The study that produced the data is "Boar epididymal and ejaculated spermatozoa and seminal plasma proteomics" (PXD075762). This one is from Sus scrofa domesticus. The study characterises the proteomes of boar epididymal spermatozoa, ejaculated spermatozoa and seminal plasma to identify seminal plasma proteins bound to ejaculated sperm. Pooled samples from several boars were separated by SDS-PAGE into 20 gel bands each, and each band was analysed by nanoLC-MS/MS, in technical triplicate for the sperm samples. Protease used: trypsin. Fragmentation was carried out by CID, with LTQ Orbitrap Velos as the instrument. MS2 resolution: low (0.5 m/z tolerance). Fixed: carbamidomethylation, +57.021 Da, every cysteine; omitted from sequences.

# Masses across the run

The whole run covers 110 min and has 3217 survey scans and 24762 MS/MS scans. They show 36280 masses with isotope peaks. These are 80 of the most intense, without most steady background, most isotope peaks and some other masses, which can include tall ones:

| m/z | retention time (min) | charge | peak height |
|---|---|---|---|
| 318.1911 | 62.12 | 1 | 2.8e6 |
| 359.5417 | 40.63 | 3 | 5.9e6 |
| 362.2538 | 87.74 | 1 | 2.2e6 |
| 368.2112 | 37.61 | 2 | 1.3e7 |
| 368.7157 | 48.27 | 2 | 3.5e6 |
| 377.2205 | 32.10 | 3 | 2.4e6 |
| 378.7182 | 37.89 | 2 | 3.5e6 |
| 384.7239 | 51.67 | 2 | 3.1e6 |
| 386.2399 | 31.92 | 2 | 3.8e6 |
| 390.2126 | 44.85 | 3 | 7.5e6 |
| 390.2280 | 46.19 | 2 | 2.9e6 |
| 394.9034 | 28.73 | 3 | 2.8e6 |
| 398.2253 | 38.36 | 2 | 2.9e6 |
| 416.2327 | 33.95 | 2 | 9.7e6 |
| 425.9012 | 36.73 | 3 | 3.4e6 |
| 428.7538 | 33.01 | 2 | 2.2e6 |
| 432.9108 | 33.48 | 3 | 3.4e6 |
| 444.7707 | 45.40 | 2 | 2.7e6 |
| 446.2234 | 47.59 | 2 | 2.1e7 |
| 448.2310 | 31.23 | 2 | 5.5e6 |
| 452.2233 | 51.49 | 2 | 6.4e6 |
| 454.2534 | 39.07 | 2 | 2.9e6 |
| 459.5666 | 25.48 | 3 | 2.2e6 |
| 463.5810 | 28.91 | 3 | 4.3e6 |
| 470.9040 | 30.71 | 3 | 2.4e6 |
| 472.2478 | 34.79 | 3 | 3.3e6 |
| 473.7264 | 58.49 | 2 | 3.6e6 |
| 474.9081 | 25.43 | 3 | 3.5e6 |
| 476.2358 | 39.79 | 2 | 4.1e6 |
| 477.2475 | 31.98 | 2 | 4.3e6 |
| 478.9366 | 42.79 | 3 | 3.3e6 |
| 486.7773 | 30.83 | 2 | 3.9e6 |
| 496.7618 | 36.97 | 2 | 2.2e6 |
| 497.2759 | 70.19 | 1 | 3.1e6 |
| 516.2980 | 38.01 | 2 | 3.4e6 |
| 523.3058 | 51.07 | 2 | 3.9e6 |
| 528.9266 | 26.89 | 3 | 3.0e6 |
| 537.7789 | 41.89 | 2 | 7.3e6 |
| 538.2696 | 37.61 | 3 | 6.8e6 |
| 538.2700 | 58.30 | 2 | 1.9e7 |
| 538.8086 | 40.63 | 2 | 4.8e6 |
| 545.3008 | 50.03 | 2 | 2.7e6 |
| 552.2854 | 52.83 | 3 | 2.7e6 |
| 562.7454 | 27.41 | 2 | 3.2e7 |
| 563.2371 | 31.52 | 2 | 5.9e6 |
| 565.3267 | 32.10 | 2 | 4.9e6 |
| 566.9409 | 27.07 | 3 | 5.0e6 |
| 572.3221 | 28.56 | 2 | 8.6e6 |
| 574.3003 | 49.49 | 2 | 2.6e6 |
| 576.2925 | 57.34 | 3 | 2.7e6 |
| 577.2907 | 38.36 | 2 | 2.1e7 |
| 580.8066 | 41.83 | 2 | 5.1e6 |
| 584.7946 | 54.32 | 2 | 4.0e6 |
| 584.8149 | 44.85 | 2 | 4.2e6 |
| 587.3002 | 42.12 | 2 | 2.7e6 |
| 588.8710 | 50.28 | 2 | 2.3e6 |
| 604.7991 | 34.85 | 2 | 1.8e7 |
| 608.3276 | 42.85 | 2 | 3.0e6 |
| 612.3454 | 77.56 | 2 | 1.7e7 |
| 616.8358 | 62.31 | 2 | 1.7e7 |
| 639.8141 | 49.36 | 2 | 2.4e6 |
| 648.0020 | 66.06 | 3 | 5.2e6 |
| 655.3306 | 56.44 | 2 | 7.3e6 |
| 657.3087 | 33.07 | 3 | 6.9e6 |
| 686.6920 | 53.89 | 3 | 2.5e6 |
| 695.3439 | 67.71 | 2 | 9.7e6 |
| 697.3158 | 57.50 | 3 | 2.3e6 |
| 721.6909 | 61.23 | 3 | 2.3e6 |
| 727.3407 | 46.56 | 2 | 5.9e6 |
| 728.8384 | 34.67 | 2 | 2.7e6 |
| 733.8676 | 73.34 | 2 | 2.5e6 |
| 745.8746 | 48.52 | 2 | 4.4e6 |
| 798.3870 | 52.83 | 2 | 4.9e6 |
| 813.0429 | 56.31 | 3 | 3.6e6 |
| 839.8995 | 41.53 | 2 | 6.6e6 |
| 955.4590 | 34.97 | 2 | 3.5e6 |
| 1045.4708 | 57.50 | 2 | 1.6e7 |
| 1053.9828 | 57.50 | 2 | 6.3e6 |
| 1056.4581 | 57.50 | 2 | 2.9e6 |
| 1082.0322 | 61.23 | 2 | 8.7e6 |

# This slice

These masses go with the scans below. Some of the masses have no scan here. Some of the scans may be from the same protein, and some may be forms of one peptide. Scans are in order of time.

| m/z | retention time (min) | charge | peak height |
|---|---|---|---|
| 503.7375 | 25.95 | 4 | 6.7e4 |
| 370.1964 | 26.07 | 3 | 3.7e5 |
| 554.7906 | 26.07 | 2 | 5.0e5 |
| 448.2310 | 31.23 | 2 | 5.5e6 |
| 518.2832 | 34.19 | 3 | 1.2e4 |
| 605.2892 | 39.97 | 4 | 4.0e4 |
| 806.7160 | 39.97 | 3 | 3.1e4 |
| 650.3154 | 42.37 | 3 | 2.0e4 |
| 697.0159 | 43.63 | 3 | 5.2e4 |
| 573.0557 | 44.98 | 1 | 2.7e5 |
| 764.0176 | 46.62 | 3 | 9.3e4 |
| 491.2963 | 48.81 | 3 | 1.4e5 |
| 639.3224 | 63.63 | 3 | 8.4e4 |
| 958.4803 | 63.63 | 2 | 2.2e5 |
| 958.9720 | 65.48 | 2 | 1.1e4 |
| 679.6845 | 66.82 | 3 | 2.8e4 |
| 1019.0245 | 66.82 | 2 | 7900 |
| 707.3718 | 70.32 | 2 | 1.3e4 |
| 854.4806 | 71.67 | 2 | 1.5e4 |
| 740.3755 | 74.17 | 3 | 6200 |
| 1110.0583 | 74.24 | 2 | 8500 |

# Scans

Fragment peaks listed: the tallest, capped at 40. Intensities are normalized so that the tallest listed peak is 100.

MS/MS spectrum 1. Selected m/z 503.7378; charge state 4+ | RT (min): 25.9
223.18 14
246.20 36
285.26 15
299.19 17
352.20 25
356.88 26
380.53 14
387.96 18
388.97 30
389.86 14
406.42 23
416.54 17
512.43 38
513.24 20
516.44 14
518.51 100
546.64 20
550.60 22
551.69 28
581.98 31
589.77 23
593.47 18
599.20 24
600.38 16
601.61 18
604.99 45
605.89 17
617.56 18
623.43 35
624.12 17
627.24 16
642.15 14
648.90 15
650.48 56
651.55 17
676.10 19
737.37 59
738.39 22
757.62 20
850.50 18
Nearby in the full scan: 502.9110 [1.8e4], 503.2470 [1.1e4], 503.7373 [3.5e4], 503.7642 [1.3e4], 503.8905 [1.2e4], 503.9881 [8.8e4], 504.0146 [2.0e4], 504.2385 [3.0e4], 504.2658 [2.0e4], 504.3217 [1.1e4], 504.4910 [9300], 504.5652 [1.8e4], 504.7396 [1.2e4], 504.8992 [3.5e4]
Interpretation: unidentified

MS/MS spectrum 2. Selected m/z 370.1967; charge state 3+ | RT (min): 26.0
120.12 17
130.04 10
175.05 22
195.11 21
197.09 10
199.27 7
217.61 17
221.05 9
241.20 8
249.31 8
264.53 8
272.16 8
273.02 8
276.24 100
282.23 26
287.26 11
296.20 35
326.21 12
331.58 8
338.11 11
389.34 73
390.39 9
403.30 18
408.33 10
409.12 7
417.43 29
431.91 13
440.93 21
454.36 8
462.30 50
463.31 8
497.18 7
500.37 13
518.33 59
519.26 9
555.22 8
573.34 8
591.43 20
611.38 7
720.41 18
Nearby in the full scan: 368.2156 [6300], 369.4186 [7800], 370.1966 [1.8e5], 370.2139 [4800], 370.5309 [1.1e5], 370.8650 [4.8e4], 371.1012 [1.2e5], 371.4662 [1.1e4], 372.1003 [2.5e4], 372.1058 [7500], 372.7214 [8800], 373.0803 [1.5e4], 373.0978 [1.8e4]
Interpretation: GRTFEEITR
Reliability: 99%
From: Solute carrier family 2, facilitated glucose transporter member 3 (SLC2A3, O62787)
Annotation:
ion	m/z
y2	276.24
y3	389.34
y4	518.33
b4	462.30
b5²⁺	296.20
b7²⁺	417.43
y1	175.05
b5	591.43
b6	720.41
imm F	120.12
y4-H2O	500.37
a3 or b5-H2O²⁺	287.26
b7-H2O²⁺	408.33
y3 isotope	390.39
y4 isotope	519.26
b5-H2O	573.34
b4 isotope	463.31

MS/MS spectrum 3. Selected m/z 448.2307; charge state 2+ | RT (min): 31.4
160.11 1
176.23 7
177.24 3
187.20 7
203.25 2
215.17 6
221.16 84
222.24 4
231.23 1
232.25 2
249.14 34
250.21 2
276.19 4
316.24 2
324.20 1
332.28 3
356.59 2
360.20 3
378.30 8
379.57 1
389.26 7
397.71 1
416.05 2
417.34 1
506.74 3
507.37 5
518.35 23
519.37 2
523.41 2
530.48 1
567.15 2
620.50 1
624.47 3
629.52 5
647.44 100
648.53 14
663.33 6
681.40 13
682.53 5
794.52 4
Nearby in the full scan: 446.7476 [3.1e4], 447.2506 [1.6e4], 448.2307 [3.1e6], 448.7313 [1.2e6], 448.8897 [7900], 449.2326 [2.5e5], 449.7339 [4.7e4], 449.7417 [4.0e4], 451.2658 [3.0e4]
Against scan 2, this peptide measures about 213.12 Da lighter. The peaks in common include scan 2's y2, y3 and y4. Shifted by that mass: that scan's b4 to 249.14 (b2 here), b5 to 378.30 (b3 here), b6 to 507.37 (b4 here).
Interpretation: TFEEITR
Reliability: 99%
From: Solute carrier family 2, facilitated glucose transporter member 3 (SLC2A3, O62787)
Annotation:
ion	m/z
y5	647.44
a2	221.16
b2	249.14
y4	518.35
y5 isotope	648.53
b3	378.30
y3	389.26
b4	507.37
y5-H2O	629.52
y2	276.19
y6	794.52
b3-H2O	360.20
y4 isotope	519.37

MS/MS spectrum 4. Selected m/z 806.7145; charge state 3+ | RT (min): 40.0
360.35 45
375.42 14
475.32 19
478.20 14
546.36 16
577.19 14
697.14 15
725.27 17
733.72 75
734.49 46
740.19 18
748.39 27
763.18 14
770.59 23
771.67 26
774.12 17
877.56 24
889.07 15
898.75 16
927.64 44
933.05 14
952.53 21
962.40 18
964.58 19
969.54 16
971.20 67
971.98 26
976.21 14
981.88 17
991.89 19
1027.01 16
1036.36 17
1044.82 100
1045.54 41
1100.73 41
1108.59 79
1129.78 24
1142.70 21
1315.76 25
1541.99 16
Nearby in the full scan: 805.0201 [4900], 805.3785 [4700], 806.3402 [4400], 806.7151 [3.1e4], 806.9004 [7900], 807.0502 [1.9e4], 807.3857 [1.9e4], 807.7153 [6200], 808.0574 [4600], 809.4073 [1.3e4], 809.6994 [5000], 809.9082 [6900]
Interpretation: TTQFSCNLGQKFEETTADGRK
Reliability: 99%
From: Cytosolic fatty-acid binding proteins domain-containing protein (A0A8D0WWD7)
Annotation:
ion	m/z
y18²⁺	1044.82
y19²⁺	1108.59
y13²⁺ or y19-H2O³⁺	733.72
y17²⁺	971.20
y3	360.35
y16²⁺	927.64
y7	748.39
b13²⁺	771.67
y8	877.56
b8	952.53
y4	475.32
b6	725.27
y5	546.36
y10²⁺	577.19
b4	478.20

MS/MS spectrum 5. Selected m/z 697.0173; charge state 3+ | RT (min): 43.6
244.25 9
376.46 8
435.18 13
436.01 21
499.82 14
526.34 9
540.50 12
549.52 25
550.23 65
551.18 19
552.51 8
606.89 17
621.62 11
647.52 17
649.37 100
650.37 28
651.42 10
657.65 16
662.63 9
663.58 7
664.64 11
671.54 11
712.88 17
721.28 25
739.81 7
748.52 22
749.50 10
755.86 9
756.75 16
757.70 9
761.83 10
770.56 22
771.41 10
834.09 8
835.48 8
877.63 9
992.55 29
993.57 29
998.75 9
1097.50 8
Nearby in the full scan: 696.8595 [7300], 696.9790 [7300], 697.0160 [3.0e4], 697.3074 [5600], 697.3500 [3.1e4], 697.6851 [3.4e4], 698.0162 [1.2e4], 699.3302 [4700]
Interpretation: RLQQTQN(deam)QVDEVVDIM(ox)R
Reliability: 35%
Other contenders: RLQQTQ(deam)NQVDEVVDIM(ox)R (prob. 30%); RLQQTQNQ(deam)VDEVVDIM(ox)R (prob. 15%); RLQQ(deam)TQNQVDEVVDIM(ox)R (prob. 5%)
These differ only in where the modification sits.
From: Vesicle associated membrane protein 3 (VAMP3, A0A287BEC7)
Annotation under the best match:
ion	m/z
y5	649.37
y4	550.23
y8	992.55
y5 isotope	650.37
b12²⁺	721.28
b9²⁺	549.52
b13²⁺	770.56
y6	748.52
b7²⁺	436.01
y4 isotope	551.18
b10²⁺	606.89
b8²⁺	499.82
y3	435.18
b9-H2O²⁺	540.50
b11²⁺	671.54
y6 isotope	749.50
y7	877.63
b4	526.34
b9	1097.50

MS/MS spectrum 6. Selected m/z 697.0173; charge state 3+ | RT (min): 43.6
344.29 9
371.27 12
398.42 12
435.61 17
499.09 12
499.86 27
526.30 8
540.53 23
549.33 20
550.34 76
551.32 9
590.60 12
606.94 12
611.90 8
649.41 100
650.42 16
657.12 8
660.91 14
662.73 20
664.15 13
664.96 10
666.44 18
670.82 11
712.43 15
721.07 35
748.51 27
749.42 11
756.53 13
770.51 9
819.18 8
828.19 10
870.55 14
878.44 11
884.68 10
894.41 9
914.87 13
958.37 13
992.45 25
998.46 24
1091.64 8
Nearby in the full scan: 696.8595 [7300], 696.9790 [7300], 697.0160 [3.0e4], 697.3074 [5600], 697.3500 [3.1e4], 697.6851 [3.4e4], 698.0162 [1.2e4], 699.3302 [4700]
Interpretation: RLQQTQ(deam)NQVDEVVDIM(ox)R
Reliability: 60%
Other contenders: RLQQTQN(deam)QVDEVVDIM(ox)R (prob. 25%); RLQQ(deam)TQNQVDEVVDIM(ox)R (prob. 10%)
These differ only in where the modification sits.
From: Vesicle associated membrane protein 3 (VAMP3, A0A287BEC7)
Annotation under the best match:
ion	m/z
y5	649.41
y4	550.34
b12²⁺	721.07
y6	748.51
b8²⁺	499.86
y8	992.45
b8	998.46
b9-H2O²⁺	540.53
b9²⁺	549.33
y5 isotope	650.42
b7	870.55
b6	756.53
b10²⁺	606.94
b3	398.42
y6 isotope	749.42
b15²⁺	884.68
b14²⁺	828.19
y4 isotope	551.32
b13²⁺	770.51
b14-H2O²⁺	819.18
b4	526.30
y9	1091.64

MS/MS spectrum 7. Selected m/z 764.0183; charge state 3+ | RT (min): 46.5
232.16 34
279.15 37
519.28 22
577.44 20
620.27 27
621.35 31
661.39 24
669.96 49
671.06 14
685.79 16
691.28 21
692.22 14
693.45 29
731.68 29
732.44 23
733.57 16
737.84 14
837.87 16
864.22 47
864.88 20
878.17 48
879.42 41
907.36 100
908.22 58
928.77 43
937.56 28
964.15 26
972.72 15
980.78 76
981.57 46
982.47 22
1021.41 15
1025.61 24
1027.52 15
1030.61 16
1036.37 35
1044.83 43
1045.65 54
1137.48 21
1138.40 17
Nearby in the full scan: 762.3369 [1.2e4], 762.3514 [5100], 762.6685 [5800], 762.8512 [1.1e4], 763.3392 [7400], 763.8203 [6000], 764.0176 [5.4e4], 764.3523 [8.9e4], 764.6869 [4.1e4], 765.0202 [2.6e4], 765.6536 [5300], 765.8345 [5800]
Against scan 4, the neutral mass is about 128.09 Da lighter. Shifted by that mass, divided by the ion's charge: scan 4's y3 to 232.16 (y2 here), y7 to 620.27 (y6 here), y17²⁺ to 907.36 (y16²⁺ here), y18²⁺ to 980.78 (y17²⁺ here), y19²⁺ to 1044.83 (y18²⁺ here).
Interpretation: TTQFSCNLGQKFEETTADGR
Reliability: 99%
From: Cytosolic fatty-acid binding proteins domain-containing protein (A0A8D0WWD7)
Annotation:
ion	m/z
y16²⁺	907.36
y17²⁺	980.78
y12²⁺	669.96
y18²⁺	1044.83
y2	232.16
y6	620.27
y9	1025.61
y5	519.28
b10	1137.48
y10²⁺	577.44
b10 isotope	1138.40
b18-NH3²⁺ or b18-H2O²⁺	1021.41
b17²⁺	972.72

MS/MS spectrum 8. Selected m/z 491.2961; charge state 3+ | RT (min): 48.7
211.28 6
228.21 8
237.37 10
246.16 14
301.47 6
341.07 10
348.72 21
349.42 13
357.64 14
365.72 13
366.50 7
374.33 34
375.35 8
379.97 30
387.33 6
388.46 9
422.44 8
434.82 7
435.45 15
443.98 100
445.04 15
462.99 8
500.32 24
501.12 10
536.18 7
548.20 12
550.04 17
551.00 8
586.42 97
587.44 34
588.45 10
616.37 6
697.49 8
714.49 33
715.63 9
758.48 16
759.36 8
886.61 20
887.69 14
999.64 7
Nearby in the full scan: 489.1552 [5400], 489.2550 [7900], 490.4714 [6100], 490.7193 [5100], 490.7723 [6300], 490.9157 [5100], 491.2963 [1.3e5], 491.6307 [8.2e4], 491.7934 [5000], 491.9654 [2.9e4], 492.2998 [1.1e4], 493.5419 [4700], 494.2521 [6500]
Interpretation: LPHVTPIQIVQAR
Reliability: 99%
From: Radial spoke head 6 homolog A (RSPH6A, A0A287AGL6)
Annotation:
ion	m/z
b8²⁺	443.98
y5	586.42
y5 isotope	587.44
y3	374.33
y6	714.49
b7²⁺	379.97
b9²⁺	500.32
b8	886.61
b10²⁺	550.04
b7	758.48
y6²⁺	357.64
b8 isotope	887.69
y2	246.16
y4²⁺	237.37
y6 isotope	715.63
y2-H2O	228.21
y6-NH3	697.49
b7 isotope	759.36
y3 isotope	375.35
y8²⁺	462.99
b9	999.64
b8-H2O²⁺	434.82
b2	211.28

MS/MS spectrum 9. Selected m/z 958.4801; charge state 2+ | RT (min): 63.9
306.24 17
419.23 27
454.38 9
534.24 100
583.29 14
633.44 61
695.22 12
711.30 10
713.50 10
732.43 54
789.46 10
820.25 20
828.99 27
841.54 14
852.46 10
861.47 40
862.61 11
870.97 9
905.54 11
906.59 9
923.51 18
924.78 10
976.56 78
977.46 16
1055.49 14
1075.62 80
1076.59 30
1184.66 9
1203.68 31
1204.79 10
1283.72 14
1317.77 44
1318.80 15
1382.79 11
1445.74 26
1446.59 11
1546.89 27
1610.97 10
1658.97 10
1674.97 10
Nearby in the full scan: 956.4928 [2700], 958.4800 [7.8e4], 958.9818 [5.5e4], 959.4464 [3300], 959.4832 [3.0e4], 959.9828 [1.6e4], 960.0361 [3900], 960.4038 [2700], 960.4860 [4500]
Interpretation: LQQTQNQVDEVVDIMR
Reliability: 99%
From: Vesicle associated membrane protein 3 (VAMP3, A0A287BEC7)
Annotation:
ion	m/z
y4	534.24
y9	1075.62
y8	976.56
y5	633.44
y6	732.43
y11	1317.77
y7	861.47
y10	1203.68
y9 isotope	1076.59
y14-H2O²⁺	828.99
y13	1546.89
y3	419.23
y12	1445.74
b8-NH3	923.51
y2	306.24
y8 isotope	977.46
y11 isotope	1318.80
b7	841.54
b9	1055.49
b11	1283.72
y12 isotope	1446.59
b12	1382.79
y7 isotope	862.61
y10 isotope	1204.79
y14	1674.97
b14	1610.97
b6	713.50
b4-NH3	454.38
b10	1184.66

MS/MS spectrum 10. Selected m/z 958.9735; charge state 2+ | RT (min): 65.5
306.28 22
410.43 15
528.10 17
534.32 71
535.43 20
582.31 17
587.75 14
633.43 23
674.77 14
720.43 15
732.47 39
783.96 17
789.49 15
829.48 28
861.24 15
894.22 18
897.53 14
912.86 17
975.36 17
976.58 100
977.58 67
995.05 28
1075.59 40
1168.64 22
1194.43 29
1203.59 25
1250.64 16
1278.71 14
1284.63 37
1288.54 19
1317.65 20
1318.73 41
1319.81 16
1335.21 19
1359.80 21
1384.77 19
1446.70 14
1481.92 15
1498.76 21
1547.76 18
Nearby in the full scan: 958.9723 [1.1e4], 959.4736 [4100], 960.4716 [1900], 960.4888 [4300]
Compared with scan 9, this peptide measures about 0.99 Da heavier. Recurring here: scan 9's y2, y4, y5, y6, y8, y9 and y10.
Interpretation: LQQTQN(deam)QVDEVVDIMR
Reliability: 60%
Other contenders: LQQTQ(deam)NQVDEVVDIMR (prob. 30%)
These differ only in where the modification sits.
From: Vesicle associated membrane protein 3 (VAMP3, A0A287BEC7)
Annotation under the best match:
ion	m/z
y8	976.58
y4	534.32
y8 isotope	977.58
y11	1318.73
y9	1075.59
y6	732.47
b11	1284.63
y14-H2O²⁺	829.48
y10	1203.59
y5	633.43
y2	306.28
b10-NH3	1168.64
b13	1498.76
y4 isotope	535.43
y13	1547.76
b5-NH3	582.31
y11 isotope	1319.81
y12	1446.70

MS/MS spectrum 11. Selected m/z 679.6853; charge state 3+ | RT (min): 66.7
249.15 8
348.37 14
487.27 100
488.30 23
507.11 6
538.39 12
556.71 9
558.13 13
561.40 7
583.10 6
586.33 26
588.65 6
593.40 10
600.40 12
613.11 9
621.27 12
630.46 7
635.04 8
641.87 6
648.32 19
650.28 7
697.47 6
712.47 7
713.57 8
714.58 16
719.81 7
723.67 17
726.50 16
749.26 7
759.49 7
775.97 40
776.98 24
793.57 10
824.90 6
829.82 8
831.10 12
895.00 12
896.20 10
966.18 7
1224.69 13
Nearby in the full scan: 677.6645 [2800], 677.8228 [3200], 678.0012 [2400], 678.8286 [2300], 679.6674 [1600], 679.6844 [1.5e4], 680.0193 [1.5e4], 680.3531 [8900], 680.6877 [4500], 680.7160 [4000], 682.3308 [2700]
Interpretation: TFEEITRAFEVQVPAGSR
Reliability: 90%
From: Solute carrier family 2, facilitated glucose transporter member 3 (SLC2A3, O62787)
Annotation:
ion	m/z
y5	487.27
b13²⁺	775.97
y6	586.33
y5 isotope	488.30
b12²⁺	726.50
y7	714.58
b10	1224.69
y16²⁺	895.00
b10²⁺	613.11
b2	249.15
y7-NH3	697.47
b4	507.11
b14²⁺	824.90

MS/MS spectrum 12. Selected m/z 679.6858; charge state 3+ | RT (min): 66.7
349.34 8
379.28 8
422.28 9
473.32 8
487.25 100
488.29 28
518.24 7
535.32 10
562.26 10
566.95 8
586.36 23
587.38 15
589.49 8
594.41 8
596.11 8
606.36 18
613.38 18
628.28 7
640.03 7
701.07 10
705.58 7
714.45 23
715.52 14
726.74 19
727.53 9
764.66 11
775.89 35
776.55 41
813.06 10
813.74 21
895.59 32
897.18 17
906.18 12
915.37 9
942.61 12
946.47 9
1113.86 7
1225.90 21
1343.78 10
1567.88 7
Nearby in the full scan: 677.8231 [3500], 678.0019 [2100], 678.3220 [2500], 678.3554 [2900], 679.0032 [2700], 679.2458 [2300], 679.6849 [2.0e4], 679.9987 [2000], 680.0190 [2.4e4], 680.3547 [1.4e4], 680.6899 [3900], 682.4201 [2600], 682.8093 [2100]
Same precursor as scan 11 and at about the same time. The peaks in common include scan 11's b12²⁺, b13²⁺, y5, y6 and y7.
Interpretation: TFEEITRAFEVQVPAGSR
Reliability: 90%
From: Solute carrier family 2, facilitated glucose transporter member 3 (SLC2A3, O62787)
Annotation:
ion	m/z
y5	487.25
b13²⁺	775.89
y5 isotope	488.29
y6	586.36
y7	714.45
y8	813.74
b12²⁺	726.74
y7 isotope	715.52
y9	942.61
y13³⁺	473.32

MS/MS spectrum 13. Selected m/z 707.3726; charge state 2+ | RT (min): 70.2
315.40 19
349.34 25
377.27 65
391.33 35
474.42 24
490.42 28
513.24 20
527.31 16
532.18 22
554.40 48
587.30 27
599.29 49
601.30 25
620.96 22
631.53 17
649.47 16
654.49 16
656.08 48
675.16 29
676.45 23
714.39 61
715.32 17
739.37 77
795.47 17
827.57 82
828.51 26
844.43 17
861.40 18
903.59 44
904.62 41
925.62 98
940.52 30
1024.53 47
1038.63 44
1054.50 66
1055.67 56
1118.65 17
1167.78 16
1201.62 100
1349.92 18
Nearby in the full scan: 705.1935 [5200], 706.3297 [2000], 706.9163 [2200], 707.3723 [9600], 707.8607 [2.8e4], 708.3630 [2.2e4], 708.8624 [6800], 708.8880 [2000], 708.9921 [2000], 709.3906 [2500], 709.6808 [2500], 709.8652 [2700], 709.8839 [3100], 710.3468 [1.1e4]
Interpretation: VFINLLDSYSSR
Reliability: 99%
From: Adenylate kinase 7 (AK7, F1SAQ8)
Annotation:
ion	m/z
y7	827.57
y9	1054.50
y6	714.39
y9 isotope	1055.67
y5	599.29
y8	940.52
b5	587.30
y7 isotope	828.51
y3	349.34
b4	474.42
y6 isotope	715.32
y10	1167.78

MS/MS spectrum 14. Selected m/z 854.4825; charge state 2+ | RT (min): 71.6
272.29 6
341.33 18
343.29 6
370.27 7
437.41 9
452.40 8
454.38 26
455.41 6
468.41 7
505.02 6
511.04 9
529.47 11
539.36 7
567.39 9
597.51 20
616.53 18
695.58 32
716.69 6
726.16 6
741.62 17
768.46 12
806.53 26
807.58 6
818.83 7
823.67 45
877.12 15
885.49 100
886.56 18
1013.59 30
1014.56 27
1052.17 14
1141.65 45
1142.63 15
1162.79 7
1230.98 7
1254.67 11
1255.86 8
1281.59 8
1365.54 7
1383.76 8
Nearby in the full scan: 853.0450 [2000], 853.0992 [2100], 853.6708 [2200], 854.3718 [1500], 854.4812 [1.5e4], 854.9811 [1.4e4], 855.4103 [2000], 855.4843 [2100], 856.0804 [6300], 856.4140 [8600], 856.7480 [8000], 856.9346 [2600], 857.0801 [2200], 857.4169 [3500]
Interpretation: LINLLQQPATSWAPR
Reliability: 99%
From: Golgi associated RAB2 interactor family member 5B (A0A4X1UEF3)
Annotation:
ion	m/z
y8	885.49
b7	823.67
y10	1141.65
b6	695.58
y9	1013.59
b7-NH3	806.53
b4	454.38
y8 isotope	886.56
y5	616.53
b3	341.33
y13²⁺	741.62
y10 isotope	1142.63
y4	529.47
y11	1254.67
b4-NH3	437.41
b5	567.39
y11 isotope	1255.86
b11-NH3	1162.79
a5	539.36
y2	272.29
b7-NH3 isotope	807.58
b4 isotope	455.41
y3	343.29

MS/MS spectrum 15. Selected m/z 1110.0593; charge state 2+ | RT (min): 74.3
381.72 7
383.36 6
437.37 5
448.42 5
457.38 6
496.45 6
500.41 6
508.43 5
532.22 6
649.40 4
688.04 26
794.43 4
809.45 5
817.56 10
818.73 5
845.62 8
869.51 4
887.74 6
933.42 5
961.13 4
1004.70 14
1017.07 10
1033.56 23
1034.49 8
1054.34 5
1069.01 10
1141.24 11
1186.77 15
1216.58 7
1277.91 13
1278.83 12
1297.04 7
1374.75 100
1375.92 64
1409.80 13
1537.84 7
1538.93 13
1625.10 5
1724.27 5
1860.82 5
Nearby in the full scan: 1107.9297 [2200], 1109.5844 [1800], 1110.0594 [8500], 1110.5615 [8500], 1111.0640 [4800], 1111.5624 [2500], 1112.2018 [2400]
Interpretation: LDAPVVSYPPFPGNEANYLR
Reliability: 90%
From: Radial spoke head 6 homolog A (RSPH6A, A0A287AGL6)
Annotation:
ion	m/z
y12	1374.75
y12 isotope	1375.92
y12²⁺	688.04
y9	1033.56
b11	1186.77
y11	1277.91
y11 isotope	1278.83
a8	817.56
b8	845.62
y9 isotope	1034.49
y13	1537.84
b5	496.45
y14	1625.10

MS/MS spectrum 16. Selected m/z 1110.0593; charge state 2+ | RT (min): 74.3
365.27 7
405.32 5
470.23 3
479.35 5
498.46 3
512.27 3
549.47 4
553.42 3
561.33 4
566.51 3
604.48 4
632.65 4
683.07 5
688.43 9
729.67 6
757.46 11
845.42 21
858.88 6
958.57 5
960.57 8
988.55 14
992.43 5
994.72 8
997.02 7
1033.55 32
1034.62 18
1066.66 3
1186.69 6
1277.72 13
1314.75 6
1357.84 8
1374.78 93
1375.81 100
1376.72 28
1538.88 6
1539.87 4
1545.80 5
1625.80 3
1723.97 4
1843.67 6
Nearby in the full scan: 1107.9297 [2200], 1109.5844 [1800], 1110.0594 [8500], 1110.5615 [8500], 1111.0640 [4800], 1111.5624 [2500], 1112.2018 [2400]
Same precursor as scan 15 and at about the same time. Shared peaks include that scan's b8, b11, y9, y11 and y12.
Interpretation: LDAPVVSYPPFPGNEANYLR
Reliability: 90%
From: Radial spoke head 6 homolog A (RSPH6A, A0A287AGL6)
Annotation:
ion	m/z
y12 isotope	1375.81
y12	1374.78
y9	1033.55
b8	845.42
y9 isotope	1034.62
y11	1277.72
y17²⁺	960.57
y12-NH3	1357.84
b11	1186.69
b5-NH3	479.35
y15	1723.97

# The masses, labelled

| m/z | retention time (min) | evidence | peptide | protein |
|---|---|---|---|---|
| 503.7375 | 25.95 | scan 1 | unknown | - |
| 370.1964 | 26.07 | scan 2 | GRTFEEITR | SLC2A3 |
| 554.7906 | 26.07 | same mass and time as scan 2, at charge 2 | GRTFEEITR | SLC2A3 |
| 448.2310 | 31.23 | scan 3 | TFEEITR | SLC2A3 |
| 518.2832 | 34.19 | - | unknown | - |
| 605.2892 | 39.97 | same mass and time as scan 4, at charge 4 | TTQFSCNLGQKFEETTADGRK | Cytosolic fatty-acid binding proteins domain-containing protein (A0A8D0WWD7) |
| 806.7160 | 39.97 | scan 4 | TTQFSCNLGQKFEETTADGRK | Cytosolic fatty-acid binding proteins domain-containing protein (A0A8D0WWD7) |
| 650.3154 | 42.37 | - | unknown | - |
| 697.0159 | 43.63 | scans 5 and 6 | RLQQTQ(deam)NQVDEVVDIM(ox)R (site uncertain) | VAMP3 |
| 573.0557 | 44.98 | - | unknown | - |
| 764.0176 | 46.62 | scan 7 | TTQFSCNLGQKFEETTADGR | Cytosolic fatty-acid binding proteins domain-containing protein (A0A8D0WWD7) |
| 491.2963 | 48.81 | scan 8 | LPHVTPIQIVQAR | RSPH6A |
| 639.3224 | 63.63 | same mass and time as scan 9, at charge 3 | LQQTQNQVDEVVDIMR | VAMP3 |
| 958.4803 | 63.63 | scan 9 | LQQTQNQVDEVVDIMR | VAMP3 |
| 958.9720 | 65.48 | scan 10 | LQQTQN(deam)QVDEVVDIMR (site uncertain) | VAMP3 |
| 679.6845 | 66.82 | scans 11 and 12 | TFEEITRAFEVQVPAGSR | SLC2A3 |
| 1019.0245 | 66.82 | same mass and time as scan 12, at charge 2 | TFEEITRAFEVQVPAGSR | SLC2A3 |
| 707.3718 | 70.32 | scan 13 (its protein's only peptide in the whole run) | VFINLLDSYSSR | AK7 (rests on one peptide) |
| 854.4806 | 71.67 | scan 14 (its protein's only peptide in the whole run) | LINLLQQPATSWAPR | Golgi associated RAB2 interactor family member 5B (A0A4X1UEF3) (rests on one peptide) |
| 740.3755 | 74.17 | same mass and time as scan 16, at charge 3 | LDAPVVSYPPFPGNEANYLR | RSPH6A |
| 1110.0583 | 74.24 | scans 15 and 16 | LDAPVVSYPPFPGNEANYLR | RSPH6A |

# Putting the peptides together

- Scans 2, 3, 11 and 12: 3 peptides of Solute carrier family 2, facilitated glucose transporter member 3 (SLC2A3, O62787). These scans cover residues 455-474 of its 493 residues.
- Scans 4 and 7: 2 peptides of Cytosolic fatty-acid binding proteins domain-containing protein (A0A8D0WWD7). These scans cover residues 161-181 of its 235 residues.
- Scans 5, 6, 9 and 10: 2 peptides of Vesicle associated membrane protein 3 (VAMP3, A0A287BEC7). These scans cover residues 17-33 of its 216 residues.
- Scans 8, 15 and 16: 2 peptides of Radial spoke head 6 homolog A (RSPH6A, A0A287AGL6). These scans cover residues 449-461 and 471-490 of its 725 residues.